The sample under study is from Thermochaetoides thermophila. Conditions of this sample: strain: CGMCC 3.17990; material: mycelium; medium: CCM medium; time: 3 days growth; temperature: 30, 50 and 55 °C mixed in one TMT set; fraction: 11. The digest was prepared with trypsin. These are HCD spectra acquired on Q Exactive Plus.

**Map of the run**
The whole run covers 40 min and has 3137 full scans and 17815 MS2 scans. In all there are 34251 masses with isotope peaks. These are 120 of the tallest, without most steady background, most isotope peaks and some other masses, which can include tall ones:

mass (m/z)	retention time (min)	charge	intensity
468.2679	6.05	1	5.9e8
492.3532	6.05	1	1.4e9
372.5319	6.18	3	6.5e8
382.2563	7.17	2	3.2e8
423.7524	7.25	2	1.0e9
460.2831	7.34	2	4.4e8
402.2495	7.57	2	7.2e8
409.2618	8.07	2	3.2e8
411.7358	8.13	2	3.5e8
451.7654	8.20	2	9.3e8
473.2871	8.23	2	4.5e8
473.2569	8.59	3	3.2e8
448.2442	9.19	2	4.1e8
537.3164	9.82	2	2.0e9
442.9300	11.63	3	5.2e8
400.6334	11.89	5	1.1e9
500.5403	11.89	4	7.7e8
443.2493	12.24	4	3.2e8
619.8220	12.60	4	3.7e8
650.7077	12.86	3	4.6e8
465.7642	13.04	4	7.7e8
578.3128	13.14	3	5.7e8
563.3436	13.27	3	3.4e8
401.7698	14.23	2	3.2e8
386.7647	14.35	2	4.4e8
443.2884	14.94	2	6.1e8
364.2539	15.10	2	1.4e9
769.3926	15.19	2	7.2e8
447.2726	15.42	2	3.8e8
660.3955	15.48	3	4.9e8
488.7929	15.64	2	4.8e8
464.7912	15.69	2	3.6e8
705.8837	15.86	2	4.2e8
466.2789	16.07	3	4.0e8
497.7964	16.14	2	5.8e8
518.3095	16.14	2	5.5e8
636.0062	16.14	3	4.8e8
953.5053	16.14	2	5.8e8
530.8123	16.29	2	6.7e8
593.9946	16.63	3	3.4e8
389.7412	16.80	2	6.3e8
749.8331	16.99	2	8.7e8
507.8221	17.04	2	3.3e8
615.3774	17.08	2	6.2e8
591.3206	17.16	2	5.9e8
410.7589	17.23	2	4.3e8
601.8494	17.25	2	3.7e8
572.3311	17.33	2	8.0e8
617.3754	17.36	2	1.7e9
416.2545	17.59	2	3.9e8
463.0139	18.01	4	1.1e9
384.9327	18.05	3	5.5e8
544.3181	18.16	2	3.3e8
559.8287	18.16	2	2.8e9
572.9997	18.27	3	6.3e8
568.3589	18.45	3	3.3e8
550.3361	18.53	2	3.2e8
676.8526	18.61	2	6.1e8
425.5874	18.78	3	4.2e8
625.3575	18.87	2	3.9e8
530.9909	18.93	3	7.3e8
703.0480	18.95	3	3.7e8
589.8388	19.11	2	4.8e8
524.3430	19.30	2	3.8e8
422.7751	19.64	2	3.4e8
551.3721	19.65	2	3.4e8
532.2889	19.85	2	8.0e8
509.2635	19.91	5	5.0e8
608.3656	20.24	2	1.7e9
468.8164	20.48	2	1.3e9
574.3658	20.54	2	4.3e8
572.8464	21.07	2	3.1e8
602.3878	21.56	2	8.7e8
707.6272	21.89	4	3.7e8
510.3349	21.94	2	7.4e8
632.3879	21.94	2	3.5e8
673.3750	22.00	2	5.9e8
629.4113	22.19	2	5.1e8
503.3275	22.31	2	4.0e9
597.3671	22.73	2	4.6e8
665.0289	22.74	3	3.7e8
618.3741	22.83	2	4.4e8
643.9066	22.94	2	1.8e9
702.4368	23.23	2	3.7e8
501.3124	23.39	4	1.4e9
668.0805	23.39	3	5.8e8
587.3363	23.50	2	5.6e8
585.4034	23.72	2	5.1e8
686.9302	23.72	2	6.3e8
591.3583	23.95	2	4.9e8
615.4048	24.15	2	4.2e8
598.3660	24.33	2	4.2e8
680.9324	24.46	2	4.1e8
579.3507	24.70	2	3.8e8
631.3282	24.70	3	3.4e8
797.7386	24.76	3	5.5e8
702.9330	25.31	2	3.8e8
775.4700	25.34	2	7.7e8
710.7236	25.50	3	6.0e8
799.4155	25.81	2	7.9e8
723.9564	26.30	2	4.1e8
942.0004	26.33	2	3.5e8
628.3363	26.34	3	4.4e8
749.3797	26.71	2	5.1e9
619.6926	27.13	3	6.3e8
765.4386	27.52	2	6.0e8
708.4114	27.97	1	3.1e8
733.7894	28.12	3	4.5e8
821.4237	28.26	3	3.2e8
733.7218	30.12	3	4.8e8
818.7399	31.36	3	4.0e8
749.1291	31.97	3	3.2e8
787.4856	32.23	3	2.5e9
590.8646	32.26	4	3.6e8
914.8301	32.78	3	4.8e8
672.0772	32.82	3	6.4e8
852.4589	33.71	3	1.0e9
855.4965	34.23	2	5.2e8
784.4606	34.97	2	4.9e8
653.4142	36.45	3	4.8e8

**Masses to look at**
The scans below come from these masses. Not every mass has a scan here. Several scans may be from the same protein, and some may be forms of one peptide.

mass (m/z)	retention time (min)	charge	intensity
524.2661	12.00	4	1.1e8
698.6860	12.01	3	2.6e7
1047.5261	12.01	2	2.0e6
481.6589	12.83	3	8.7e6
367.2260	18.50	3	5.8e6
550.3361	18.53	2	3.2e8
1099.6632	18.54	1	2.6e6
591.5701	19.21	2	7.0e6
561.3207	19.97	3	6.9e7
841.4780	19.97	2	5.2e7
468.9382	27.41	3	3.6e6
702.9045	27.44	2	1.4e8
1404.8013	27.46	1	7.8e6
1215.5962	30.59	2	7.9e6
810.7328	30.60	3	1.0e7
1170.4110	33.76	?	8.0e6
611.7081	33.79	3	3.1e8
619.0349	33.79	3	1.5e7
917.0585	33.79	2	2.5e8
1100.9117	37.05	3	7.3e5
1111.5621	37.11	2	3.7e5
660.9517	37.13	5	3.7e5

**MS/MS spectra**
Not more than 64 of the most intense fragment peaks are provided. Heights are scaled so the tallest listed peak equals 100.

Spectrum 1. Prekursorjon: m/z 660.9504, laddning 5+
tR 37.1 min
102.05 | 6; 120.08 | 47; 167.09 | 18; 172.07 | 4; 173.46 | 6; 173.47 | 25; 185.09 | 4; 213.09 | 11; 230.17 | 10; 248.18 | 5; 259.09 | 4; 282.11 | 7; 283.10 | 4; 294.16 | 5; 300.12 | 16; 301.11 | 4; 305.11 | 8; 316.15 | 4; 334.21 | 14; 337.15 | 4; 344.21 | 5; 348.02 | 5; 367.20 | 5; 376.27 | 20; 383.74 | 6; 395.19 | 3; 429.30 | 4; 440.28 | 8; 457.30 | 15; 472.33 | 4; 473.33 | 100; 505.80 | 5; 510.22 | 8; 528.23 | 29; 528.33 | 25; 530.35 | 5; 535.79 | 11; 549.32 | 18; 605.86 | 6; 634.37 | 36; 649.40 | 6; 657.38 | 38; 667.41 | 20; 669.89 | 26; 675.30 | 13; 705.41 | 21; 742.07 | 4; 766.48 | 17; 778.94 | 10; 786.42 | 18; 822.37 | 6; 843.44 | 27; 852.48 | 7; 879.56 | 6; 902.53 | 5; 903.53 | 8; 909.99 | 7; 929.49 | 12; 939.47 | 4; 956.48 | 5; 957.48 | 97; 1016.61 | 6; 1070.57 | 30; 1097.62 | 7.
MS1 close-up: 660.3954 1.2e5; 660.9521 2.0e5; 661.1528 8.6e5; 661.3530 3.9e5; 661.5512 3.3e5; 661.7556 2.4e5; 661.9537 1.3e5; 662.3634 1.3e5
Call: [TMT6plex]-NIAEEGNIPDSLDFFAAGLSMIVH[Carbamidomethyl]PK[TMT6plex]
Probability correct: 0.75
Source protein: coproporphyrinogen oxidase (CTHT_0005000, G0RY10, Chaetomium thermophilum), if the peptide is right
Identified fragments:
102.05 | 6 = Imm-E; 120.08 | 47 = Imm-F; 167.09 | 18 = unknown; 172.07 | 4 = int(GN); 173.46 | 6 = unknown; 173.47 | 25 = unknown; 185.09 | 4 = int(PD-CO); 213.09 | 11 = int(PD); 230.17 | 10 = cleaved tag; 248.18 | 5 = unknown; 259.09 | 4 = int(EE); 282.11 | 7 = int(PDS-H2O); 283.10 | 4 = int(EGN-H2O); 294.16 | 5 = int(VH[Carbamidomethyl]); 300.12 | 16 = int(PDS); 301.11 | 4 = int(EGN); 305.11 | 8 = unknown; 316.15 | 4 = int(DSL); 334.21 | 14 = y3^2; 337.15 | 4 = unknown; 344.21 | 5 = b1; 348.02 | 5 = unknown; 367.20 | 5 = unknown; 376.27 | 20 = y1; 383.74 | 6 = y4^2; 395.19 | 3 = unknown; 429.30 | 4 = a2; 440.28 | 8 = y5^2; 457.30 | 15 = b2; 472.33 | 4 = unknown; 473.33 | 100 = y2; 505.80 | 5 = y6^2; 510.22 | 8 = unknown; 528.23 | 29 = int(PDSLD); 528.33 | 25 = b3; 530.35 | 5 = unknown; 535.79 | 11 = unknown; 549.32 | 18 = y7^2; 605.86 | 6 = y8^2; 634.37 | 36 = y9^2; 649.40 | 6 = y3-H2O; 657.38 | 38 = b4; 667.41 | 20 = y3; 669.89 | 26 = y10^2; 675.30 | 13 = int(PDSLDF); 705.41 | 21 = y11^2; 742.07 | 4 = unknown; 766.48 | 17 = y4; 778.94 | 10 = y12^2; 786.42 | 18 = b5; 822.37 | 6 = unknown; 843.44 | 27 = b6; 852.48 | 7 = y13^2; 879.56 | 6 = y5; 902.53 | 5 = unknown; 903.53 | 8 = unknown; 909.99 | 7 = y14^2; 929.49 | 12 = a7; 939.47 | 4 = b7-H2O; 956.48 | 5 = unknown; 957.48 | 97 = b7; 1016.61 | 6 = unknown; 1070.57 | 30 = b8; 1097.62 | 7 = y7.

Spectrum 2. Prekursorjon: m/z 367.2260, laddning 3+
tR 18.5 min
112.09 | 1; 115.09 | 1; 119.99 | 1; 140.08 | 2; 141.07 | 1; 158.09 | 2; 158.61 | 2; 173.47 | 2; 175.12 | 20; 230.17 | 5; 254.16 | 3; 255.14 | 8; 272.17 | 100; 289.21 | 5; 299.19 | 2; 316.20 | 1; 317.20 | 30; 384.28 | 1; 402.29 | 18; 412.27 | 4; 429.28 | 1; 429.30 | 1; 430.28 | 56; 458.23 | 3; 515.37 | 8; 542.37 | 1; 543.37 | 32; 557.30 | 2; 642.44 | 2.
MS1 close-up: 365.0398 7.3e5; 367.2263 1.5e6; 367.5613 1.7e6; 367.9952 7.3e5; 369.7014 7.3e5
Call: [TMT6plex]-SLLVADPR
Probability correct: 0.99
Source protein: 40S ribosomal protein S16-like protein (CTHT_0054540, G0SBR7, Chaetomium thermophilum)
Identified fragments:
112.09 | 1 = Imm-R-NH3; 115.09 | 1 = unknown; 119.99 | 1 = unknown; 140.08 | 2 = unknown; 141.07 | 1 = unknown; 158.09 | 2 = y1-NH3; 158.61 | 2 = unknown; 173.47 | 2 = unknown; 175.12 | 20 = y1; 230.17 | 5 = cleaved tag; 254.16 | 3 = y2-H2O; 255.14 | 8 = y2-NH3; 272.17 | 100 = y2; 289.21 | 5 = a1; 299.19 | 2 = unknown; 316.20 | 1 = unknown; 317.20 | 30 = b1; 384.28 | 1 = unknown; 402.29 | 18 = a2; 412.27 | 4 = b2-H2O; 429.28 | 1 = unknown; 429.30 | 1 = unknown; 430.28 | 56 = b2; 458.23 | 3 = y4; 515.37 | 8 = a3; 542.37 | 1 = unknown; 543.37 | 32 = b3; 557.30 | 2 = y5; 642.44 | 2 = b4.

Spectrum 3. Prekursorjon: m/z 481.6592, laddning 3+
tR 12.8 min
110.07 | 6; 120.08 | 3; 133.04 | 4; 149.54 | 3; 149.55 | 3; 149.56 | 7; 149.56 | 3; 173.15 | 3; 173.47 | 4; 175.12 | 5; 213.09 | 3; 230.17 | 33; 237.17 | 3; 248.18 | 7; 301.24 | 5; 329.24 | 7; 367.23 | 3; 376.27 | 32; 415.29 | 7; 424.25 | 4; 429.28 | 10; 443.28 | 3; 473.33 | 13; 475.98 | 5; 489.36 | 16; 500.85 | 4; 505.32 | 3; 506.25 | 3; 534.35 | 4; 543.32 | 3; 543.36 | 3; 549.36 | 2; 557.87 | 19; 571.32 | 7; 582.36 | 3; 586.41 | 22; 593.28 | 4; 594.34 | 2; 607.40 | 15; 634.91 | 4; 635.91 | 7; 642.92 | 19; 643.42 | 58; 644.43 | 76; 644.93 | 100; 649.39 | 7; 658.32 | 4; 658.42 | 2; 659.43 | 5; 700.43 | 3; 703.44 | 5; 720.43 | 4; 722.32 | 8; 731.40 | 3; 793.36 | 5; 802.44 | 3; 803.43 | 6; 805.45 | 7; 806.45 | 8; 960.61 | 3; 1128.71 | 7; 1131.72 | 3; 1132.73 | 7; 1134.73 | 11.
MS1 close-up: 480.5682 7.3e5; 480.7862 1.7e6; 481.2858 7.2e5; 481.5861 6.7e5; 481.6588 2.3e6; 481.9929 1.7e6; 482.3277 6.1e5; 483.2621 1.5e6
Call: [TMT6plex]-VNGK[TMT6plex]PLK[TMT6plex]
Probability correct: 0.95
Source protein: 40S ribosomal protein S16-like protein (CTHT_0054540, G0SBR7, Chaetomium thermophilum)
Identified fragments:
110.07 | 6 = unknown; 120.08 | 3 = unknown; 133.04 | 4 = unknown; 149.54 | 3 = unknown; 149.55 | 3 = unknown; 149.56 | 7 = unknown; 149.56 | 3 = unknown; 173.15 | 3 = unknown; 173.47 | 4 = unknown; 175.12 | 5 = unknown; 213.09 | 3 = unknown; 230.17 | 33 = cleaved tag; 237.17 | 3 = unknown; 248.18 | 7 = unknown; 301.24 | 5 = a1; 329.24 | 7 = b1; 367.23 | 3 = unknown; 376.27 | 32 = y1; 415.29 | 7 = a2; 424.25 | 4 = unknown; 429.28 | 10 = b4^2; 443.28 | 3 = b2; 473.33 | 13 = unknown; 475.98 | 5 = precursor-NH3^3; 489.36 | 16 = y2; 500.85 | 4 = y5^2; 505.32 | 3 = unknown; 506.25 | 3 = unknown; 534.35 | 4 = b6^2; 543.32 | 3 = unknown; 543.36 | 3 = unknown; 549.36 | 2 = y6-NH3^2; 557.87 | 19 = y6^2; 571.32 | 7 = unknown; 582.36 | 3 = unknown; 586.41 | 22 = y3; 593.28 | 4 = unknown; 594.34 | 2 = unknown; 607.40 | 15 = unknown; 634.91 | 4 = unknown; 635.91 | 7 = unknown; 642.92 | 19 = unknown; 643.42 | 58 = unknown; 644.43 | 76 = unknown; 644.93 | 100 = unknown; 649.39 | 7 = unknown; 658.32 | 4 = unknown; 658.42 | 2 = unknown; 659.43 | 5 = unknown; 700.43 | 3 = unknown; 703.44 | 5 = unknown; 720.43 | 4 = unknown; 722.32 | 8 = unknown; 731.40 | 3 = unknown; 793.36 | 5 = unknown; 802.44 | 3 = unknown; 803.43 | 6 = unknown; 805.45 | 7 = unknown; 806.45 | 8 = unknown; 960.61 | 3 = unknown; 1128.71 | 7 = unknown; 1131.72 | 3 = unknown; 1132.73 | 7 = unknown; 1134.73 | 11 = unknown.
Probably co-isolated: [TMT6plex]-EM[Oxidation]SEAC[Carbamidomethyl]LK[TMT6plex], 3+, precursor 481.25. Ions: 506.25 (b2) | 593.28 (b3) | 649.39 (y3) | 720.43 (y4) | 722.32 (b4) | 793.36 (b5)

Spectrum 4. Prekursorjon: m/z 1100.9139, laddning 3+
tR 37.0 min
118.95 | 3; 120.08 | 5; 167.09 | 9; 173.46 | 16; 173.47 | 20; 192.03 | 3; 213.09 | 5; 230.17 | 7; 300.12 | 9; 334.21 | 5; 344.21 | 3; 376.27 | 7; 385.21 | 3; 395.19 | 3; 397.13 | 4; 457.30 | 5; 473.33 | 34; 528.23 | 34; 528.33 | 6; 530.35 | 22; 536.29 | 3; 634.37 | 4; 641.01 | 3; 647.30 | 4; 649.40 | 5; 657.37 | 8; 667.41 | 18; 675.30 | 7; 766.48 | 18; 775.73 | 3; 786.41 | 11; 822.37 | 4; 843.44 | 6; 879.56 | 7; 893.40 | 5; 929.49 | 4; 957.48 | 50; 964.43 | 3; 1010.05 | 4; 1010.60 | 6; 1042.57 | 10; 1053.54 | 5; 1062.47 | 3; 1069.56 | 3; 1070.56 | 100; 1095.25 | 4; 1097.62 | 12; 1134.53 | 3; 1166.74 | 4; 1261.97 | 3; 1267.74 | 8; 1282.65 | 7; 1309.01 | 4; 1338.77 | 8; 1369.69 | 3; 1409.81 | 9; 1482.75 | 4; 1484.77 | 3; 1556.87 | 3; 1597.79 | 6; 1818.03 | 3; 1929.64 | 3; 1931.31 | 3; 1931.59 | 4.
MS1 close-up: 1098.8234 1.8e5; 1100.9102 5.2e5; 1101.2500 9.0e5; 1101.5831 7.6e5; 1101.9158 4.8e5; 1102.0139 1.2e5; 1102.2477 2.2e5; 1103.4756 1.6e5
Call: [TMT6plex]-NIAEEGNIPDSLDFFAAGLSMIVH[Carbamidomethyl]PK[TMT6plex]
Probability correct: 0.75
Source protein: coproporphyrinogen oxidase (CTHT_0005000, G0RY10, Chaetomium thermophilum), if the peptide is right
Identified fragments:
118.95 | 3 = unknown; 120.08 | 5 = Imm-F; 167.09 | 9 = unknown; 173.46 | 16 = unknown; 173.47 | 20 = unknown; 192.03 | 3 = unknown; 213.09 | 5 = int(PD); 230.17 | 7 = cleaved tag; 300.12 | 9 = int(PDS); 334.21 | 5 = y3^2; 344.21 | 3 = b1; 376.27 | 7 = y1; 385.21 | 3 = unknown; 395.19 | 3 = unknown; 397.13 | 4 = unknown; 457.30 | 5 = b2; 473.33 | 34 = y2; 528.23 | 34 = int(PDSLD); 528.33 | 6 = b3; 530.35 | 22 = unknown; 536.29 | 3 = unknown; 634.37 | 4 = y9^2; 641.01 | 3 = unknown; 647.30 | 4 = unknown; 649.40 | 5 = y3-H2O; 657.37 | 8 = b4; 667.41 | 18 = y3; 675.30 | 7 = int(PDSLDF); 766.48 | 18 = y4; 775.73 | 3 = unknown; 786.41 | 11 = b5; 822.37 | 4 = unknown; 843.44 | 6 = b6; 879.56 | 7 = y5; 893.40 | 5 = unknown; 929.49 | 4 = a7; 957.48 | 50 = b7; 964.43 | 3 = unknown; 1010.05 | 4 = y16^2; 1010.60 | 6 = y6; 1042.57 | 10 = a8; 1053.54 | 5 = b8-NH3; 1062.47 | 3 = unknown; 1069.56 | 3 = unknown; 1070.56 | 100 = b8; 1095.25 | 4 = unknown; 1097.62 | 12 = y7; 1134.53 | 3 = unknown; 1166.74 | 4 = unknown; 1261.97 | 3 = unknown; 1267.74 | 8 = y9; 1282.65 | 7 = b10; 1309.01 | 4 = unknown; 1338.77 | 8 = y10; 1369.69 | 3 = unknown; 1409.81 | 9 = y11; 1482.75 | 4 = b12; 1484.77 | 3 = unknown; 1556.87 | 3 = y12; 1597.79 | 6 = b13; 1818.03 | 3 = unknown; 1929.64 | 3 = unknown; 1931.31 | 3 = unknown; 1931.59 | 4 = unknown.

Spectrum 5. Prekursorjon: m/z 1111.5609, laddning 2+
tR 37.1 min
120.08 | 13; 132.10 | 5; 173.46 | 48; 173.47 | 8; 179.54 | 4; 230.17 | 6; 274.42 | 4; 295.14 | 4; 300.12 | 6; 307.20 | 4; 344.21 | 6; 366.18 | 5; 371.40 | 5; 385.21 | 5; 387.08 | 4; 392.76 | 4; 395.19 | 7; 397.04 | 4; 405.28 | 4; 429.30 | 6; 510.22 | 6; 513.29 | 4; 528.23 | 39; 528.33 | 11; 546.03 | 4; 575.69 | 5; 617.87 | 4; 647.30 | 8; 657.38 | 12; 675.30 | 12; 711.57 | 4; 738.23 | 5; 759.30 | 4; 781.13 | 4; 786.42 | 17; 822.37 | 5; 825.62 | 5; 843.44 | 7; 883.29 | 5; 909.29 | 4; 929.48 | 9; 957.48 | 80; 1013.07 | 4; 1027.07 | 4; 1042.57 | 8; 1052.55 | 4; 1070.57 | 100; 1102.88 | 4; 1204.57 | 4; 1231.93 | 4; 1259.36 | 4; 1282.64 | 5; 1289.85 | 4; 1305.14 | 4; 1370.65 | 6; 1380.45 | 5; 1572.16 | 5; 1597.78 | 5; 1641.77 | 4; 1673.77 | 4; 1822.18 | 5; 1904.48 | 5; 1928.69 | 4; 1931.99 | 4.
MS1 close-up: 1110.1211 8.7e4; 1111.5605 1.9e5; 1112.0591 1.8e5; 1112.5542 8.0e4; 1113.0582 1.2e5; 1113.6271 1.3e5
Call: [TMT6plex]-NIAEEGNIPDSLDFFAAGL
Probability correct: 0.99
Source protein: coproporphyrinogen oxidase (CTHT_0005000, G0RY10, Chaetomium thermophilum)
Identified fragments:
120.08 | 13 = Imm-F; 132.10 | 5 = y1; 173.46 | 48 = unknown; 173.47 | 8 = unknown; 179.54 | 4 = unknown; 230.17 | 6 = cleaved tag; 274.42 | 4 = unknown; 295.14 | 4 = int(FF); 300.12 | 6 = int(PDS); 307.20 | 4 = unknown; 344.21 | 6 = b1; 366.18 | 5 = int(FFA); 371.40 | 5 = unknown; 385.21 | 5 = unknown; 387.08 | 4 = unknown; 392.76 | 4 = unknown; 395.19 | 7 = unknown; 397.04 | 4 = unknown; 405.28 | 4 = unknown; 429.30 | 6 = a2; 510.22 | 6 = unknown; 513.29 | 4 = unknown; 528.23 | 39 = int(PDSLD); 528.33 | 11 = b3; 546.03 | 4 = unknown; 575.69 | 5 = unknown; 617.87 | 4 = unknown; 647.30 | 8 = unknown; 657.38 | 12 = b4; 675.30 | 12 = int(PDSLDF); 711.57 | 4 = unknown; 738.23 | 5 = unknown; 759.30 | 4 = unknown; 781.13 | 4 = unknown; 786.42 | 17 = b5; 822.37 | 5 = unknown; 825.62 | 5 = unknown; 843.44 | 7 = b6; 883.29 | 5 = unknown; 909.29 | 4 = unknown; 929.48 | 9 = a7; 957.48 | 80 = b7; 1013.07 | 4 = unknown; 1027.07 | 4 = unknown; 1042.57 | 8 = a8; 1052.55 | 4 = b8-H2O; 1070.57 | 100 = b8; 1102.88 | 4 = unknown; 1204.57 | 4 = unknown; 1231.93 | 4 = unknown; 1259.36 | 4 = unknown; 1282.64 | 5 = b10; 1289.85 | 4 = unknown; 1305.14 | 4 = unknown; 1370.65 | 6 = unknown; 1380.45 | 5 = unknown; 1572.16 | 5 = unknown; 1597.78 | 5 = b13; 1641.77 | 4 = unknown; 1673.77 | 4 = unknown; 1822.18 | 5 = unknown; 1904.48 | 5 = unknown; 1928.69 | 4 = unknown; 1931.99 | 4 = unknown.

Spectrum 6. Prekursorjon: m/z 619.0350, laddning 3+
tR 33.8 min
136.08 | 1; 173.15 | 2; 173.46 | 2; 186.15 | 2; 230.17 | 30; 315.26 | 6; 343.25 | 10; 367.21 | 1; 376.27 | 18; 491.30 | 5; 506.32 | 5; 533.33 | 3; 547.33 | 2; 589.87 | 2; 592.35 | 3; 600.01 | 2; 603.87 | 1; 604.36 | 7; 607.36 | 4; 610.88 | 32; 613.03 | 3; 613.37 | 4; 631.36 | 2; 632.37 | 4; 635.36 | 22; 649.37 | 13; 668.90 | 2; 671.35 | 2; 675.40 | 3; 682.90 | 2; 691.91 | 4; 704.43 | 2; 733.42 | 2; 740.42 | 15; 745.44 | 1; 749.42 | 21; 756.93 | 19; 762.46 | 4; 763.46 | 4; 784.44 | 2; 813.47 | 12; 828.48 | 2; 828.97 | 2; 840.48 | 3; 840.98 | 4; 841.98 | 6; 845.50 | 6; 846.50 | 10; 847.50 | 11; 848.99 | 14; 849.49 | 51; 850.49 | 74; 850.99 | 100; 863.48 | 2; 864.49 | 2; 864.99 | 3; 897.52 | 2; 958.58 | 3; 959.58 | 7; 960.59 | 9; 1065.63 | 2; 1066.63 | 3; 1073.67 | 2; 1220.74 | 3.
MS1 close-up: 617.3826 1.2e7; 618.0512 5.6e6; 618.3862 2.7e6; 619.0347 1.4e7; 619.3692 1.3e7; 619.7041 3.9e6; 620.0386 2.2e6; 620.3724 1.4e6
Call: no confident match

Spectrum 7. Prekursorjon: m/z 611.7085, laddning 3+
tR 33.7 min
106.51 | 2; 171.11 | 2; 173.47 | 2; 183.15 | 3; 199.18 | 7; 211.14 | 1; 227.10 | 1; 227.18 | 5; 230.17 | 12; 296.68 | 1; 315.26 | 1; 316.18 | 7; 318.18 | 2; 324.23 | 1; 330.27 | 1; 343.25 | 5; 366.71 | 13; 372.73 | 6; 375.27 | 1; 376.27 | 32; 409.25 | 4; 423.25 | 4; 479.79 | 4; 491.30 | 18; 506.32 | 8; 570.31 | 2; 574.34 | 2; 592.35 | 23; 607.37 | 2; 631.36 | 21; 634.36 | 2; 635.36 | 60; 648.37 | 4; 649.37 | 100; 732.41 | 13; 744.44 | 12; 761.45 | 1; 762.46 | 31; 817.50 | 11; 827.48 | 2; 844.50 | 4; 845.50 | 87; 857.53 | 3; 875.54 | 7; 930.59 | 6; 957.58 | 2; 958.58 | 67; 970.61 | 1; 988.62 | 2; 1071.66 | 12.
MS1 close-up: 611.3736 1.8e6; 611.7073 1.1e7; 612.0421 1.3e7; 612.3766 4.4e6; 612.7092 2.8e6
Call: [TMT6plex]-LYEPILILGTDK[TMT6plex]
Probability correct: 0.99
Source protein: 40S ribosomal protein S16-like protein (CTHT_0054540, G0SBR7, Chaetomium thermophilum)
Identified fragments:
106.51 | 2 = unknown; 171.11 | 2 = int(LG); 173.47 | 2 = unknown; 183.15 | 3 = int(PI-CO); 199.18 | 7 = int(IL-CO); 211.14 | 1 = int(PI); 227.10 | 1 = int(EP); 227.18 | 5 = int(IL); 230.17 | 12 = cleaved tag; 296.68 | 1 = y3^2; 315.26 | 1 = a1; 316.18 | 7 = y4-H2O^2; 318.18 | 2 = unknown; 324.23 | 1 = int(PIL); 330.27 | 1 = unknown; 343.25 | 5 = b1; 366.71 | 13 = unknown; 372.73 | 6 = y5-H2O^2; 375.27 | 1 = unknown; 376.27 | 32 = y1; 409.25 | 4 = unknown; 423.25 | 4 = unknown; 479.79 | 4 = unknown; 491.30 | 18 = y2; 506.32 | 8 = b2; 570.31 | 2 = unknown; 574.34 | 2 = y3-H2O; 592.35 | 23 = y3; 607.37 | 2 = a3; 631.36 | 21 = y4-H2O; 634.36 | 2 = unknown; 635.36 | 60 = b3; 648.37 | 4 = unknown; 649.37 | 100 = y4; 732.41 | 13 = b4; 744.44 | 12 = y5-H2O; 761.45 | 1 = unknown; 762.46 | 31 = y5; 817.50 | 11 = a5; 827.48 | 2 = b5-H2O; 844.50 | 4 = unknown; 845.50 | 87 = b5; 857.53 | 3 = y6-H2O; 875.54 | 7 = y6; 930.59 | 6 = a6; 957.58 | 2 = unknown; 958.58 | 67 = b6; 970.61 | 1 = y7-H2O; 988.62 | 2 = y7; 1071.66 | 12 = b7.

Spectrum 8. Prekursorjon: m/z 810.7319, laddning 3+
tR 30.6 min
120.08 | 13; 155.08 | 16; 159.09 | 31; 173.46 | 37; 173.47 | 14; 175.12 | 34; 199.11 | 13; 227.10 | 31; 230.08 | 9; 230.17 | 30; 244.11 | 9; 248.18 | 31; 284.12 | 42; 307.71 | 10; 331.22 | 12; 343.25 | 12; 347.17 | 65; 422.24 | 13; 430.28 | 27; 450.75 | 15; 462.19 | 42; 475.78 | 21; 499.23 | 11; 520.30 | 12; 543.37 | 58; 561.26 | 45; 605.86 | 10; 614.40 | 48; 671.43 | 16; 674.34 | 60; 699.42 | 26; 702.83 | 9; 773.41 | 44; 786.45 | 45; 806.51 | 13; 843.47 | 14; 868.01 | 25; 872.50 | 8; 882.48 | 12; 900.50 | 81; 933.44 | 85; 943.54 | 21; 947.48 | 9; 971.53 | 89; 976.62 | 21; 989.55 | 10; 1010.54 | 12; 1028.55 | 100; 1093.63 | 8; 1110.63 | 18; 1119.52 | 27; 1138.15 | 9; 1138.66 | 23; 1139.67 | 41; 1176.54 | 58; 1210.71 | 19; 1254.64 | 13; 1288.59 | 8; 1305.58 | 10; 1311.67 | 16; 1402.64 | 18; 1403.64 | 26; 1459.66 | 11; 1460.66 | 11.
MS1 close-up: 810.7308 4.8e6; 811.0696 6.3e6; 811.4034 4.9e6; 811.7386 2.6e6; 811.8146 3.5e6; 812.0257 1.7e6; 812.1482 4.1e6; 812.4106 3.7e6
Call: [TMT6plex]-TVLAGN[Deamidated]GGAGPEGWC[Carbamidomethyl]VLVDGDR
Probability correct: 0.99
Source protein: CoA-binding domain-containing protein (CTHT_0036710, G0S7L1, Chaetomium thermophilum)
Identified fragments:
120.08 | 13 = unknown; 155.08 | 16 = int(GP); 159.09 | 31 = Imm-W; 173.46 | 37 = unknown; 173.47 | 14 = unknown; 175.12 | 34 = y1; 199.11 | 13 = int(PE-CO); 227.10 | 31 = int(PE); 230.08 | 9 = int(GN[Deamidated]G); 230.17 | 30 = cleaved tag; 244.11 | 9 = int(GW); 248.18 | 31 = unknown; 284.12 | 42 = int(GPE); 307.71 | 10 = unknown; 331.22 | 12 = b1; 343.25 | 12 = unknown; 347.17 | 65 = y3; 422.24 | 13 = unknown; 430.28 | 27 = b2; 450.75 | 15 = unknown; 462.19 | 42 = y4; 475.78 | 21 = unknown; 499.23 | 11 = unknown; 520.30 | 12 = unknown; 543.37 | 58 = b3; 561.26 | 45 = y5; 605.86 | 10 = unknown; 614.40 | 48 = b4; 671.43 | 16 = b5; 674.34 | 60 = y6; 699.42 | 26 = unknown; 702.83 | 9 = unknown; 773.41 | 44 = y7; 786.45 | 45 = b6; 806.51 | 13 = unknown; 843.47 | 14 = b7; 868.01 | 25 = unknown; 872.50 | 8 = a8; 882.48 | 12 = b8-H2O; 900.50 | 81 = b8; 933.44 | 85 = y8; 943.54 | 21 = a9; 947.48 | 9 = unknown; 971.53 | 89 = b9; 976.62 | 21 = unknown; 989.55 | 10 = unknown; 1010.54 | 12 = b10-H2O; 1028.55 | 100 = b10; 1093.63 | 8 = unknown; 1110.63 | 18 = unknown; 1119.52 | 27 = y9; 1138.15 | 9 = unknown; 1138.66 | 23 = unknown; 1139.67 | 41 = unknown; 1176.54 | 58 = y10; 1210.71 | 19 = unknown; 1254.64 | 13 = b12; 1288.59 | 8 = unknown; 1305.58 | 10 = y11; 1311.67 | 16 = b13; 1402.64 | 18 = y12; 1403.64 | 26 = y12 M+1; 1459.66 | 11 = y13; 1460.66 | 11 = y13 M+1.

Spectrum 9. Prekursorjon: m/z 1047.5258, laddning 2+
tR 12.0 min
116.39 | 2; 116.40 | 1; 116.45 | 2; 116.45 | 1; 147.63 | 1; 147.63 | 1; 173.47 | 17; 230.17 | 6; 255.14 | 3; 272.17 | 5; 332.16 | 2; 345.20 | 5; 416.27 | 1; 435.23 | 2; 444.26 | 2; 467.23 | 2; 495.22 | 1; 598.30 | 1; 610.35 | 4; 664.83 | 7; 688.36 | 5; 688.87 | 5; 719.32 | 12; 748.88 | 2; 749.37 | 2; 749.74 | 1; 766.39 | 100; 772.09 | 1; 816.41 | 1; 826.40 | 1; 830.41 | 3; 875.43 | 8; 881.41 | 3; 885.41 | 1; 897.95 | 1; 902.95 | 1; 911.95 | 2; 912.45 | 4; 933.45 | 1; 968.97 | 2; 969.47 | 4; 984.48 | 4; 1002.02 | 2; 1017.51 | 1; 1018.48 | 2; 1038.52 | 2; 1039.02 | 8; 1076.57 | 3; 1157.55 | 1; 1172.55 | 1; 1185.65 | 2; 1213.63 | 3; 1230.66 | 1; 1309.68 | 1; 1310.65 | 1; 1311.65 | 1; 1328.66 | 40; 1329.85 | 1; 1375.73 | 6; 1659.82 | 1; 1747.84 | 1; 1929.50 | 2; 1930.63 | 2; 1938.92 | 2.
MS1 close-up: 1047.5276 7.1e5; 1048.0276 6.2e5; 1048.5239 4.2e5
Call: [TMT6plex]-DVC[Carbamidomethyl]DK[TMT6plex]HDPAYYPR
Probability correct: 0.99
Source protein: coproporphyrinogen oxidase (CTHT_0005000, G0RY10, Chaetomium thermophilum)
Identified fragments:
116.39 | 2 = unknown; 116.40 | 1 = unknown; 116.45 | 2 = unknown; 116.45 | 1 = unknown; 147.63 | 1 = unknown; 147.63 | 1 = unknown; 173.47 | 17 = unknown; 230.17 | 6 = cleaved tag; 255.14 | 3 = y2-NH3; 272.17 | 5 = y2; 332.16 | 2 = int(PAY); 345.20 | 5 = b1; 416.27 | 1 = a2; 435.23 | 2 = y3; 444.26 | 2 = b2; 467.23 | 2 = unknown; 495.22 | 1 = int(PAYY); 598.30 | 1 = y4; 610.35 | 4 = int(DK[TMT6plex]H); 664.83 | 7 = b7^2; 688.36 | 5 = y9^2; 688.87 | 5 = y9^2 M+1; 719.32 | 12 = b4; 748.88 | 2 = b9^2; 749.37 | 2 = y6-NH3; 749.74 | 1 = unknown; 766.39 | 100 = y6; 772.09 | 1 = unknown; 816.41 | 1 = unknown; 826.40 | 1 = unknown; 830.41 | 3 = b10^2; 875.43 | 8 = y12^2; 881.41 | 3 = y7; 885.41 | 1 = unknown; 897.95 | 1 = unknown; 902.95 | 1 = unknown; 911.95 | 2 = b11^2; 912.45 | 4 = b11^2 M+1; 933.45 | 1 = unknown; 968.97 | 2 = unknown; 969.47 | 4 = unknown; 984.48 | 4 = unknown; 1002.02 | 2 = unknown; 1017.51 | 1 = unknown; 1018.48 | 2 = y8; 1038.52 | 2 = precursor-H2O^2; 1039.02 | 8 = precursor-NH3^2; 1076.57 | 3 = b5; 1157.55 | 1 = unknown; 1172.55 | 1 = unknown; 1185.65 | 2 = a6; 1213.63 | 3 = b6; 1230.66 | 1 = unknown; 1309.68 | 1 = unknown; 1310.65 | 1 = b7-H2O; 1311.65 | 1 = b7-NH3; 1328.66 | 40 = b7; 1329.85 | 1 = unknown; 1375.73 | 6 = y9; 1659.82 | 1 = b10; 1747.84 | 1 = unknown; 1929.50 | 2 = unknown; 1930.63 | 2 = unknown; 1938.92 | 2 = unknown.

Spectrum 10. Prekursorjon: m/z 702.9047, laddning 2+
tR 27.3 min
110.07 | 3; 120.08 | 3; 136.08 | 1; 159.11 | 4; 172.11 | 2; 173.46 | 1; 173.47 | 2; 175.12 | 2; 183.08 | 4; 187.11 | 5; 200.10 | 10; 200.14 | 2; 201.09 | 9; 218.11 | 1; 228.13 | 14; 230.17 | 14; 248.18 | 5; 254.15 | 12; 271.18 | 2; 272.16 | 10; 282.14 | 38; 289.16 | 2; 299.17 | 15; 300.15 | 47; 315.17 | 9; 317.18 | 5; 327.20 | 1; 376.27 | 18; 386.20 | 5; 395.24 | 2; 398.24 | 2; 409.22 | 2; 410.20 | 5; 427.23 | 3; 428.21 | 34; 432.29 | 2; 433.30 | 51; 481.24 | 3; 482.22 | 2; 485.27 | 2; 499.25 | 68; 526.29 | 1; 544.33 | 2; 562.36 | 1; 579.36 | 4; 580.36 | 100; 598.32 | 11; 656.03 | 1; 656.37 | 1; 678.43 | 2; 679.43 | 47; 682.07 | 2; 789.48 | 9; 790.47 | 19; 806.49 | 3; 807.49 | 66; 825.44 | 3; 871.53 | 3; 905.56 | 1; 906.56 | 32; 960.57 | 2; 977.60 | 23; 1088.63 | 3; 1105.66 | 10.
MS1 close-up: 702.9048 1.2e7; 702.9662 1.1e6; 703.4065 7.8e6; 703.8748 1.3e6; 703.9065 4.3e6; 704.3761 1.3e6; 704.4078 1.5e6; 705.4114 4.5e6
Call: [Acetyl]-ASVQAVQVFGK[TMT6plex]
Probability correct: 0.99
Source protein: 40S ribosomal protein S16-like protein (CTHT_0054540, G0SBR7, Chaetomium thermophilum)
Identified fragments:
110.07 | 3 = unknown; 120.08 | 3 = Imm-F; 136.08 | 1 = unknown; 159.11 | 4 = int(SV-CO); 172.11 | 2 = int(QA-CO); 173.46 | 1 = unknown; 173.47 | 2 = unknown; 175.12 | 2 = unknown; 183.08 | 4 = b2-H2O; 187.11 | 5 = int(SV); 200.10 | 10 = int(QA); 200.14 | 2 = int(VQ-CO); 201.09 | 9 = b2; 218.11 | 1 = unknown; 228.13 | 14 = int(VQ); 230.17 | 14 = cleaved tag; 248.18 | 5 = unknown; 254.15 | 12 = unknown; 271.18 | 2 = unknown; 272.16 | 10 = a3; 282.14 | 38 = b3-H2O; 289.16 | 2 = unknown; 299.17 | 15 = int(VQA); 300.15 | 47 = b3; 315.17 | 9 = int(SVQ); 317.18 | 5 = unknown; 327.20 | 1 = int(VQV); 376.27 | 18 = y1; 386.20 | 5 = int(SVQA); 395.24 | 2 = unknown; 398.24 | 2 = int(VQAV); 409.22 | 2 = unknown; 410.20 | 5 = b4-H2O; 427.23 | 3 = int(QAVQ); 428.21 | 34 = b4; 432.29 | 2 = unknown; 433.30 | 51 = y2; 481.24 | 3 = b5-H2O; 482.22 | 2 = b5-NH3; 485.27 | 2 = unknown; 499.25 | 68 = b5; 526.29 | 1 = unknown; 544.33 | 2 = unknown; 562.36 | 1 = y3-H2O; 579.36 | 4 = unknown; 580.36 | 100 = y3; 598.32 | 11 = b6; 656.03 | 1 = unknown; 656.37 | 1 = unknown; 678.43 | 2 = unknown; 679.43 | 47 = y4; 682.07 | 2 = unknown; 789.48 | 9 = unknown; 790.47 | 19 = y5-NH3; 806.49 | 3 = unknown; 807.49 | 66 = y5; 825.44 | 3 = b8; 871.53 | 3 = unknown; 905.56 | 1 = unknown; 906.56 | 32 = y6; 960.57 | 2 = y7-NH3; 977.60 | 23 = y7; 1088.63 | 3 = y8-NH3; 1105.66 | 10 = y8.

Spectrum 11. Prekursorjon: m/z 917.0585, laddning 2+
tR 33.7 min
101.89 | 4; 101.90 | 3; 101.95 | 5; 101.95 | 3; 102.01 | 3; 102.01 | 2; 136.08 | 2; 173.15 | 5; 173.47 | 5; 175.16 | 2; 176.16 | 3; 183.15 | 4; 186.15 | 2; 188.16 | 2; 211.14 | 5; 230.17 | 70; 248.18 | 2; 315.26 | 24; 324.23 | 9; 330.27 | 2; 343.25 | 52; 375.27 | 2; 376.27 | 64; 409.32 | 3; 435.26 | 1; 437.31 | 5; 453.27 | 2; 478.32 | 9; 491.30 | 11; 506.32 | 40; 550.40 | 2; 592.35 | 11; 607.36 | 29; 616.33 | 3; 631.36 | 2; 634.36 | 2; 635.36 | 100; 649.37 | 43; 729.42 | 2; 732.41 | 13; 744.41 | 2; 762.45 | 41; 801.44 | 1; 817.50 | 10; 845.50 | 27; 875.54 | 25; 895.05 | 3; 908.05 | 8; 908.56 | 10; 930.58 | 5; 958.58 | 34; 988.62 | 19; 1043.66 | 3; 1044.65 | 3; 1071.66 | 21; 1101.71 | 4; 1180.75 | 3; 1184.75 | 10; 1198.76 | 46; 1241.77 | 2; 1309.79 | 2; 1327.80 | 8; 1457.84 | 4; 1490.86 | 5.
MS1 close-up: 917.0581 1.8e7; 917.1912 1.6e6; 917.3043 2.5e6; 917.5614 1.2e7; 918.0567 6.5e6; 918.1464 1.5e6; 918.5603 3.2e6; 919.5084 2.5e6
The same neutral mass as scan 7, in a different charge state and at about the same time. Recurring here: that scan's b7, y1, y2, y3, y4, y5, y6 and y7.
Call: [TMT6plex]-LYEPILILGTDK[TMT6plex]
Probability correct: 0.99
Source protein: 40S ribosomal protein S16-like protein (CTHT_0054540, G0SBR7, Chaetomium thermophilum)
Identified fragments:
101.89 | 4 = unknown; 101.90 | 3 = unknown; 101.95 | 5 = unknown; 101.95 | 3 = unknown; 102.01 | 3 = unknown; 102.01 | 2 = unknown; 136.08 | 2 = Imm-Y; 173.15 | 5 = unknown; 173.47 | 5 = unknown; 175.16 | 2 = unknown; 176.16 | 3 = unknown; 183.15 | 4 = int(PI-CO); 186.15 | 2 = unknown; 188.16 | 2 = unknown; 211.14 | 5 = int(PI); 230.17 | 70 = cleaved tag; 248.18 | 2 = unknown; 315.26 | 24 = a1; 324.23 | 9 = int(PIL); 330.27 | 2 = unknown; 343.25 | 52 = b1; 375.27 | 2 = unknown; 376.27 | 64 = y1; 409.32 | 3 = unknown; 435.26 | 1 = unknown; 437.31 | 5 = int(PILI); 453.27 | 2 = int(EPIL); 478.32 | 9 = a2; 491.30 | 11 = y2; 506.32 | 40 = b2; 550.40 | 2 = int(PILIL); 592.35 | 11 = y3; 607.36 | 29 = a3; 616.33 | 3 = unknown; 631.36 | 2 = y4-H2O; 634.36 | 2 = unknown; 635.36 | 100 = b3; 649.37 | 43 = y4; 729.42 | 2 = unknown; 732.41 | 13 = b4; 744.41 | 2 = unknown; 762.45 | 41 = y5; 801.44 | 1 = unknown; 817.50 | 10 = a5; 845.50 | 27 = b5; 875.54 | 25 = y6; 895.05 | 3 = unknown; 908.05 | 8 = precursor-H2O^2; 908.56 | 10 = precursor-H2O^2 M+1; 930.58 | 5 = a6; 958.58 | 34 = b6; 988.62 | 19 = y7; 1043.66 | 3 = unknown; 1044.65 | 3 = unknown; 1071.66 | 21 = b7; 1101.71 | 4 = y8; 1180.75 | 3 = y9-H2O; 1184.75 | 10 = b8; 1198.76 | 46 = y9; 1241.77 | 2 = b9; 1309.79 | 2 = y10-H2O; 1327.80 | 8 = y10; 1457.84 | 4 = b11; 1490.86 | 5 = y11.

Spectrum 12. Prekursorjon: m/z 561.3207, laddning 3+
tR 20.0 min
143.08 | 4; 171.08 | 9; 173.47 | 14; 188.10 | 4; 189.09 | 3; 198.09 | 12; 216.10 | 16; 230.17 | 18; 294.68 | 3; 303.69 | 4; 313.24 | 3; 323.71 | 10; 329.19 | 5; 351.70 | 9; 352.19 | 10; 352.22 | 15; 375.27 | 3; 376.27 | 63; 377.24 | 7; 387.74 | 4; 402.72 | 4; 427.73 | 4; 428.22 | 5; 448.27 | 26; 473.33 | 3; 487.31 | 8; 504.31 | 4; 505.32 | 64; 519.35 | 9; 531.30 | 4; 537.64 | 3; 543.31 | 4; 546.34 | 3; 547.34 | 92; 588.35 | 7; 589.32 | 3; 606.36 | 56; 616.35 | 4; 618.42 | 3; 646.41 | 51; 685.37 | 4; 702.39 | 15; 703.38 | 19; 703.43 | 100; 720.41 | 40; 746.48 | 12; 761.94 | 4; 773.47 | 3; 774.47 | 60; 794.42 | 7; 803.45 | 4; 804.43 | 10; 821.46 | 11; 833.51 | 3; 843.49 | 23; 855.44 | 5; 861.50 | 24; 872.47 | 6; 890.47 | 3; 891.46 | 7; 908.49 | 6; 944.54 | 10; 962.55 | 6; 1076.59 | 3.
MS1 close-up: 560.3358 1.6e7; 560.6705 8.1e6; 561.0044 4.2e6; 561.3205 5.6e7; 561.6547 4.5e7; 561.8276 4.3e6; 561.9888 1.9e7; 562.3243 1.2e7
Call: [TMT6plex]-FAVVGASTNTEK[TMT6plex]
Probability correct: 0.99
Source protein: CoA-binding domain-containing protein (CTHT_0036710, G0S7L1, Chaetomium thermophilum)
Identified fragments:
143.08 | 4 = unknown; 171.08 | 9 = int(ST-H2O); 173.47 | 14 = unknown; 188.10 | 4 = int(TN-CO); 189.09 | 3 = int(ST); 198.09 | 12 = int(TN-H2O); 216.10 | 16 = int(TN); 230.17 | 18 = cleaved tag; 294.68 | 3 = y3-H2O^2; 303.69 | 4 = y3^2; 313.24 | 3 = unknown; 323.71 | 10 = unknown; 329.19 | 5 = unknown; 351.70 | 9 = y4-H2O^2; 352.19 | 10 = y4-NH3^2; 352.22 | 15 = unknown; 375.27 | 3 = unknown; 376.27 | 63 = y1; 377.24 | 7 = b1; 387.74 | 4 = unknown; 402.72 | 4 = y5-NH3^2; 427.73 | 4 = unknown; 428.22 | 5 = unknown; 448.27 | 26 = b2; 473.33 | 3 = unknown; 487.31 | 8 = y2-H2O; 504.31 | 4 = unknown; 505.32 | 64 = y2; 519.35 | 9 = a3; 531.30 | 4 = unknown; 537.64 | 3 = unknown; 543.31 | 4 = unknown; 546.34 | 3 = unknown; 547.34 | 92 = b3; 588.35 | 7 = y3-H2O; 589.32 | 3 = unknown; 606.36 | 56 = y3; 616.35 | 4 = unknown; 618.42 | 3 = a4; 646.41 | 51 = b4; 685.37 | 4 = unknown; 702.39 | 15 = y4-H2O; 703.38 | 19 = y4-NH3; 703.43 | 100 = b5; 720.41 | 40 = y4; 746.48 | 12 = a6; 761.94 | 4 = unknown; 773.47 | 3 = unknown; 774.47 | 60 = b6; 794.42 | 7 = unknown; 803.45 | 4 = y5-H2O; 804.43 | 10 = y5-NH3; 821.46 | 11 = y5; 833.51 | 3 = a7; 843.49 | 23 = b7-H2O; 855.44 | 5 = unknown; 861.50 | 24 = b7; 872.47 | 6 = unknown; 890.47 | 3 = y6-H2O; 891.46 | 7 = y6-NH3; 908.49 | 6 = y6; 944.54 | 10 = b8-H2O; 962.55 | 6 = b8; 1076.59 | 3 = b9.

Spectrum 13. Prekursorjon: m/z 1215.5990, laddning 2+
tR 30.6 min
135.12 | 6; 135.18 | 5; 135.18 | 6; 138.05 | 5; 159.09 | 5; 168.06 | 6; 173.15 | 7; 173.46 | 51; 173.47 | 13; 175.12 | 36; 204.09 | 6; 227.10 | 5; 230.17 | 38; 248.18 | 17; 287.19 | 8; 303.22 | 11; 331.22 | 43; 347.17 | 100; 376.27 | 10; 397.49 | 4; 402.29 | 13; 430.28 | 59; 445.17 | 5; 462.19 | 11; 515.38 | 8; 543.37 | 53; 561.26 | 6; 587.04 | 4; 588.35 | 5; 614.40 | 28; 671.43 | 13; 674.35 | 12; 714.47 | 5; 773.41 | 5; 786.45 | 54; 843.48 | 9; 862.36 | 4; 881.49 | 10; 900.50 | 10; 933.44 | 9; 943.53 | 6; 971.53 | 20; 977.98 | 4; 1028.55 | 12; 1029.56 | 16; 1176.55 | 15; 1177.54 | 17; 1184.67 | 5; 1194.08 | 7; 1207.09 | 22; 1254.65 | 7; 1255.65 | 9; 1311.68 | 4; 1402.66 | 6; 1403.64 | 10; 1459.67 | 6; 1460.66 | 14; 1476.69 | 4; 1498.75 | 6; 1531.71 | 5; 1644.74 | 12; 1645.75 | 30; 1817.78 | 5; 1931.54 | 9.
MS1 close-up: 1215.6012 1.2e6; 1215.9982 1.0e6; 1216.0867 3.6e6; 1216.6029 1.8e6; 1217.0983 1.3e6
Same neutral mass as scan 8, in a different charge state and at about the same time. Recurring here: scan 8's y3, y4, y5, y6, y7, y8, y10 and y13.
Call: [TMT6plex]-TVLAGN[Deamidated]GGAGPEGWC[Carbamidomethyl]VLVDGDR
Probability correct: 0.99
Source protein: CoA-binding domain-containing protein (CTHT_0036710, G0S7L1, Chaetomium thermophilum)
Identified fragments:
135.12 | 6 = unknown; 135.18 | 5 = unknown; 135.18 | 6 = unknown; 138.05 | 5 = unknown; 159.09 | 5 = Imm-W; 168.06 | 6 = unknown; 173.15 | 7 = unknown; 173.46 | 51 = unknown; 173.47 | 13 = unknown; 175.12 | 36 = y1; 204.09 | 6 = unknown; 227.10 | 5 = int(PE); 230.17 | 38 = cleaved tag; 248.18 | 17 = unknown; 287.19 | 8 = unknown; 303.22 | 11 = a1; 331.22 | 43 = b1; 347.17 | 100 = y3; 376.27 | 10 = unknown; 397.49 | 4 = unknown; 402.29 | 13 = a2; 430.28 | 59 = b2; 445.17 | 5 = y4-NH3; 462.19 | 11 = y4; 515.38 | 8 = a3; 543.37 | 53 = b3; 561.26 | 6 = y5; 587.04 | 4 = unknown; 588.35 | 5 = unknown; 614.40 | 28 = b4; 671.43 | 13 = b5; 674.35 | 12 = y6; 714.47 | 5 = unknown; 773.41 | 5 = y7; 786.45 | 54 = b6; 843.48 | 9 = b7; 862.36 | 4 = unknown; 881.49 | 10 = unknown; 900.50 | 10 = b8; 933.44 | 9 = y8; 943.53 | 6 = a9; 971.53 | 20 = b9; 977.98 | 4 = unknown; 1028.55 | 12 = b10; 1029.56 | 16 = b10 M+1; 1176.55 | 15 = y10; 1177.54 | 17 = y10 M+1; 1184.67 | 5 = unknown; 1194.08 | 7 = unknown; 1207.09 | 22 = precursor-NH3^2; 1254.65 | 7 = b12; 1255.65 | 9 = b12 M+1; 1311.68 | 4 = b13; 1402.66 | 6 = unknown; 1403.64 | 10 = unknown; 1459.67 | 6 = y13; 1460.66 | 14 = unknown; 1476.69 | 4 = unknown; 1498.75 | 6 = unknown; 1531.71 | 5 = unknown; 1644.74 | 12 = y16; 1645.75 | 30 = unknown; 1817.78 | 5 = unknown; 1931.54 | 9 = unknown.

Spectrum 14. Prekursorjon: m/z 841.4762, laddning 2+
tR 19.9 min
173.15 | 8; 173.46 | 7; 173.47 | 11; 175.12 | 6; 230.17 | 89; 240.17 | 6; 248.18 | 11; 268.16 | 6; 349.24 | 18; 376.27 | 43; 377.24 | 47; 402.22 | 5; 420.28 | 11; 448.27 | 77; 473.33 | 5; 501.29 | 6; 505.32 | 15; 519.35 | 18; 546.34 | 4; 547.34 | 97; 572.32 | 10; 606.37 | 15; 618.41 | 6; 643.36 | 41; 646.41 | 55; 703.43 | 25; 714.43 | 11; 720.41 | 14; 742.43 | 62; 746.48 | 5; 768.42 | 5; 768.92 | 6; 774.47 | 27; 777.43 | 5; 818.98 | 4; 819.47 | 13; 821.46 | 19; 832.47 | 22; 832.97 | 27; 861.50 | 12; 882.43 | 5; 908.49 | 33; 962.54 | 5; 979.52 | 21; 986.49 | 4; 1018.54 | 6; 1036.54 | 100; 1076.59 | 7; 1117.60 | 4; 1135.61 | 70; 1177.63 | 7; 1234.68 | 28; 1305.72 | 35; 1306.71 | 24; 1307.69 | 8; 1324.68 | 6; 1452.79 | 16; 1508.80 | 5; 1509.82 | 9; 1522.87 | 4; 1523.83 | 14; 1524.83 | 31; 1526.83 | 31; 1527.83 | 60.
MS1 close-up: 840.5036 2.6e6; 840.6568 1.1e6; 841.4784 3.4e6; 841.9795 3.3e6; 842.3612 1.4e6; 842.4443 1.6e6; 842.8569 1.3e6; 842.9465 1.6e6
Same neutral mass as scan 12, at another charge and at about the same time. The peaks in common include that scan's b8, b9, y1, y2, y3, y4, y5 and y6.
Call: [TMT6plex]-FAVVGASTNTEK[TMT6plex]
Probability correct: 0.99
Source protein: CoA-binding domain-containing protein (CTHT_0036710, G0S7L1, Chaetomium thermophilum)
Identified fragments:
173.15 | 8 = unknown; 173.46 | 7 = unknown; 173.47 | 11 = unknown; 175.12 | 6 = unknown; 230.17 | 89 = cleaved tag; 240.17 | 6 = unknown; 248.18 | 11 = unknown; 268.16 | 6 = unknown; 349.24 | 18 = a1; 376.27 | 43 = y1; 377.24 | 47 = b1; 402.22 | 5 = unknown; 420.28 | 11 = a2; 448.27 | 77 = b2; 473.33 | 5 = unknown; 501.29 | 6 = unknown; 505.32 | 15 = y2; 519.35 | 18 = a3; 546.34 | 4 = unknown; 547.34 | 97 = b3; 572.32 | 10 = unknown; 606.37 | 15 = y3; 618.41 | 6 = unknown; 643.36 | 41 = unknown; 646.41 | 55 = b4; 703.43 | 25 = b5; 714.43 | 11 = unknown; 720.41 | 14 = y4; 742.43 | 62 = unknown; 746.48 | 5 = a6; 768.42 | 5 = unknown; 768.92 | 6 = unknown; 774.47 | 27 = b6; 777.43 | 5 = unknown; 818.98 | 4 = unknown; 819.47 | 13 = unknown; 821.46 | 19 = y5; 832.47 | 22 = precursor-H2O^2; 832.97 | 27 = precursor-H2O^2 M+1; 861.50 | 12 = b7; 882.43 | 5 = unknown; 908.49 | 33 = y6; 962.54 | 5 = b8; 979.52 | 21 = y7; 986.49 | 4 = unknown; 1018.54 | 6 = y8-H2O; 1036.54 | 100 = y8; 1076.59 | 7 = b9; 1117.60 | 4 = y9-H2O; 1135.61 | 70 = y9; 1177.63 | 7 = b10; 1234.68 | 28 = y10; 1305.72 | 35 = y11; 1306.71 | 24 = unknown; 1307.69 | 8 = unknown; 1324.68 | 6 = unknown; 1452.79 | 16 = unknown; 1508.80 | 5 = unknown; 1509.82 | 9 = unknown; 1522.87 | 4 = unknown; 1523.83 | 14 = unknown; 1524.83 | 31 = unknown; 1526.83 | 31 = unknown; 1527.83 | 60 = unknown.

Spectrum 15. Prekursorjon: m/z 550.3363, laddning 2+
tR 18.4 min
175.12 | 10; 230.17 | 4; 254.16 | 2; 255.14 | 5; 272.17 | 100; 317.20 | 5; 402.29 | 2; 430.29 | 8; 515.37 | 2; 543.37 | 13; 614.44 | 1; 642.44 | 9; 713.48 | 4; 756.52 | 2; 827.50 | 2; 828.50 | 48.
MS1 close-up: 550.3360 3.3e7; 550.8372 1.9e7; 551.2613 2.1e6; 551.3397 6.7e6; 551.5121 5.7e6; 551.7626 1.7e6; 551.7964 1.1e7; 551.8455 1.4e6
The same neutral mass as scan 2, at another charge and at about the same time. Shared peaks include that scan's b1, b2, b3, b4, y1 and y2.
Call: [TMT6plex]-SLLVADPR
Probability correct: 0.99
Source protein: 40S ribosomal protein S16-like protein (CTHT_0054540, G0SBR7, Chaetomium thermophilum)
Identified fragments:
175.12 | 10 = y1; 230.17 | 4 = cleaved tag; 254.16 | 2 = y2-H2O; 255.14 | 5 = y2-NH3; 272.17 | 100 = y2; 317.20 | 5 = b1; 402.29 | 2 = a2; 430.29 | 8 = b2; 515.37 | 2 = a3; 543.37 | 13 = b3; 614.44 | 1 = a4; 642.44 | 9 = b4; 713.48 | 4 = b5; 756.52 | 2 = unknown; 827.50 | 2 = unknown; 828.50 | 48 = b6.

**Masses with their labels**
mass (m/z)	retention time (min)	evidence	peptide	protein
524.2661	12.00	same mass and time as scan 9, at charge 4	[TMT6plex]-DVC[Carbamidomethyl]DK[TMT6plex]HDPAYYPR	coproporphyrinogen oxidase (G0RY10)
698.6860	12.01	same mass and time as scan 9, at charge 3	[TMT6plex]-DVC[Carbamidomethyl]DK[TMT6plex]HDPAYYPR	coproporphyrinogen oxidase (G0RY10)
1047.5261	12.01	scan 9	[TMT6plex]-DVC[Carbamidomethyl]DK[TMT6plex]HDPAYYPR	coproporphyrinogen oxidase (G0RY10)
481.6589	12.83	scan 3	[TMT6plex]-VNGK[TMT6plex]PLK[TMT6plex]	40S ribosomal protein S16-like protein (G0SBR7)
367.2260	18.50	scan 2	[TMT6plex]-SLLVADPR	40S ribosomal protein S16-like protein (G0SBR7)
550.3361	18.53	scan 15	[TMT6plex]-SLLVADPR	40S ribosomal protein S16-like protein (G0SBR7)
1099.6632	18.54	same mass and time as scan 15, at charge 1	[TMT6plex]-SLLVADPR	40S ribosomal protein S16-like protein (G0SBR7)
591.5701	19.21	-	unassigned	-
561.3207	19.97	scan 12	[TMT6plex]-FAVVGASTNTEK[TMT6plex]	CoA-binding domain-containing protein (G0S7L1)
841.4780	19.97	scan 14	[TMT6plex]-FAVVGASTNTEK[TMT6plex]	CoA-binding domain-containing protein (G0S7L1)
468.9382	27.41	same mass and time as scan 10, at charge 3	[Acetyl]-ASVQAVQVFGK[TMT6plex]	40S ribosomal protein S16-like protein (G0SBR7)
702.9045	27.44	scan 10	[Acetyl]-ASVQAVQVFGK[TMT6plex]	40S ribosomal protein S16-like protein (G0SBR7)
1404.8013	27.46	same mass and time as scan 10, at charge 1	[Acetyl]-ASVQAVQVFGK[TMT6plex]	40S ribosomal protein S16-like protein (G0SBR7)
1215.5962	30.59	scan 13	[TMT6plex]-TVLAGN[Deamidated]GGAGPEGWC[Carbamidomethyl]VLVDGDR	CoA-binding domain-containing protein (G0S7L1)
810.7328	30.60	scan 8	[TMT6plex]-TVLAGN[Deamidated]GGAGPEGWC[Carbamidomethyl]VLVDGDR	CoA-binding domain-containing protein (G0S7L1)
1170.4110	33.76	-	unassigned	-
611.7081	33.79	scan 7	[TMT6plex]-LYEPILILGTDK[TMT6plex]	40S ribosomal protein S16-like protein (G0SBR7)
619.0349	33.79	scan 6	unassigned	-
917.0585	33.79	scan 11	[TMT6plex]-LYEPILILGTDK[TMT6plex]	40S ribosomal protein S16-like protein (G0SBR7)
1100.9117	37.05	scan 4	[TMT6plex]-NIAEEGNIPDSLDFFAAGLSMIVH[Carbamidomethyl]PK[TMT6plex] (uncertain)	coproporphyrinogen oxidase (G0RY10), if the peptide is right
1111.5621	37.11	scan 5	[TMT6plex]-NIAEEGNIPDSLDFFAAGL	coproporphyrinogen oxidase (G0RY10)
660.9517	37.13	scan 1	[TMT6plex]-NIAEEGNIPDSLDFFAAGLSMIVH[Carbamidomethyl]PK[TMT6plex] (uncertain)	coproporphyrinogen oxidase (G0RY10), if the peptide is right

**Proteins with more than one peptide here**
- Scans 2, 3, 7, 10, 11 and 15: 4 peptides of 40S ribosomal protein S16-like protein (CTHT_0054540, G0SBR7, Chaetomium thermophilum). These scans cover residues 2-12, 31-37, 48-59 and 115-122 of its 143 residues.
- Scans 5 and 9: 2 peptides of coproporphyrinogen oxidase (CTHT_0005000, G0RY10, Chaetomium thermophilum). These scans cover residues 103-121 and 184-196 of its 337 residues. Scans 1 and 4 may belong here too.
- Scans 8, 12, 13 and 14: 2 peptides of CoA-binding domain-containing protein (CTHT_0036710, G0S7L1, Chaetomium thermophilum). These scans cover residues 17-28 and 106-127 of its 135 residues.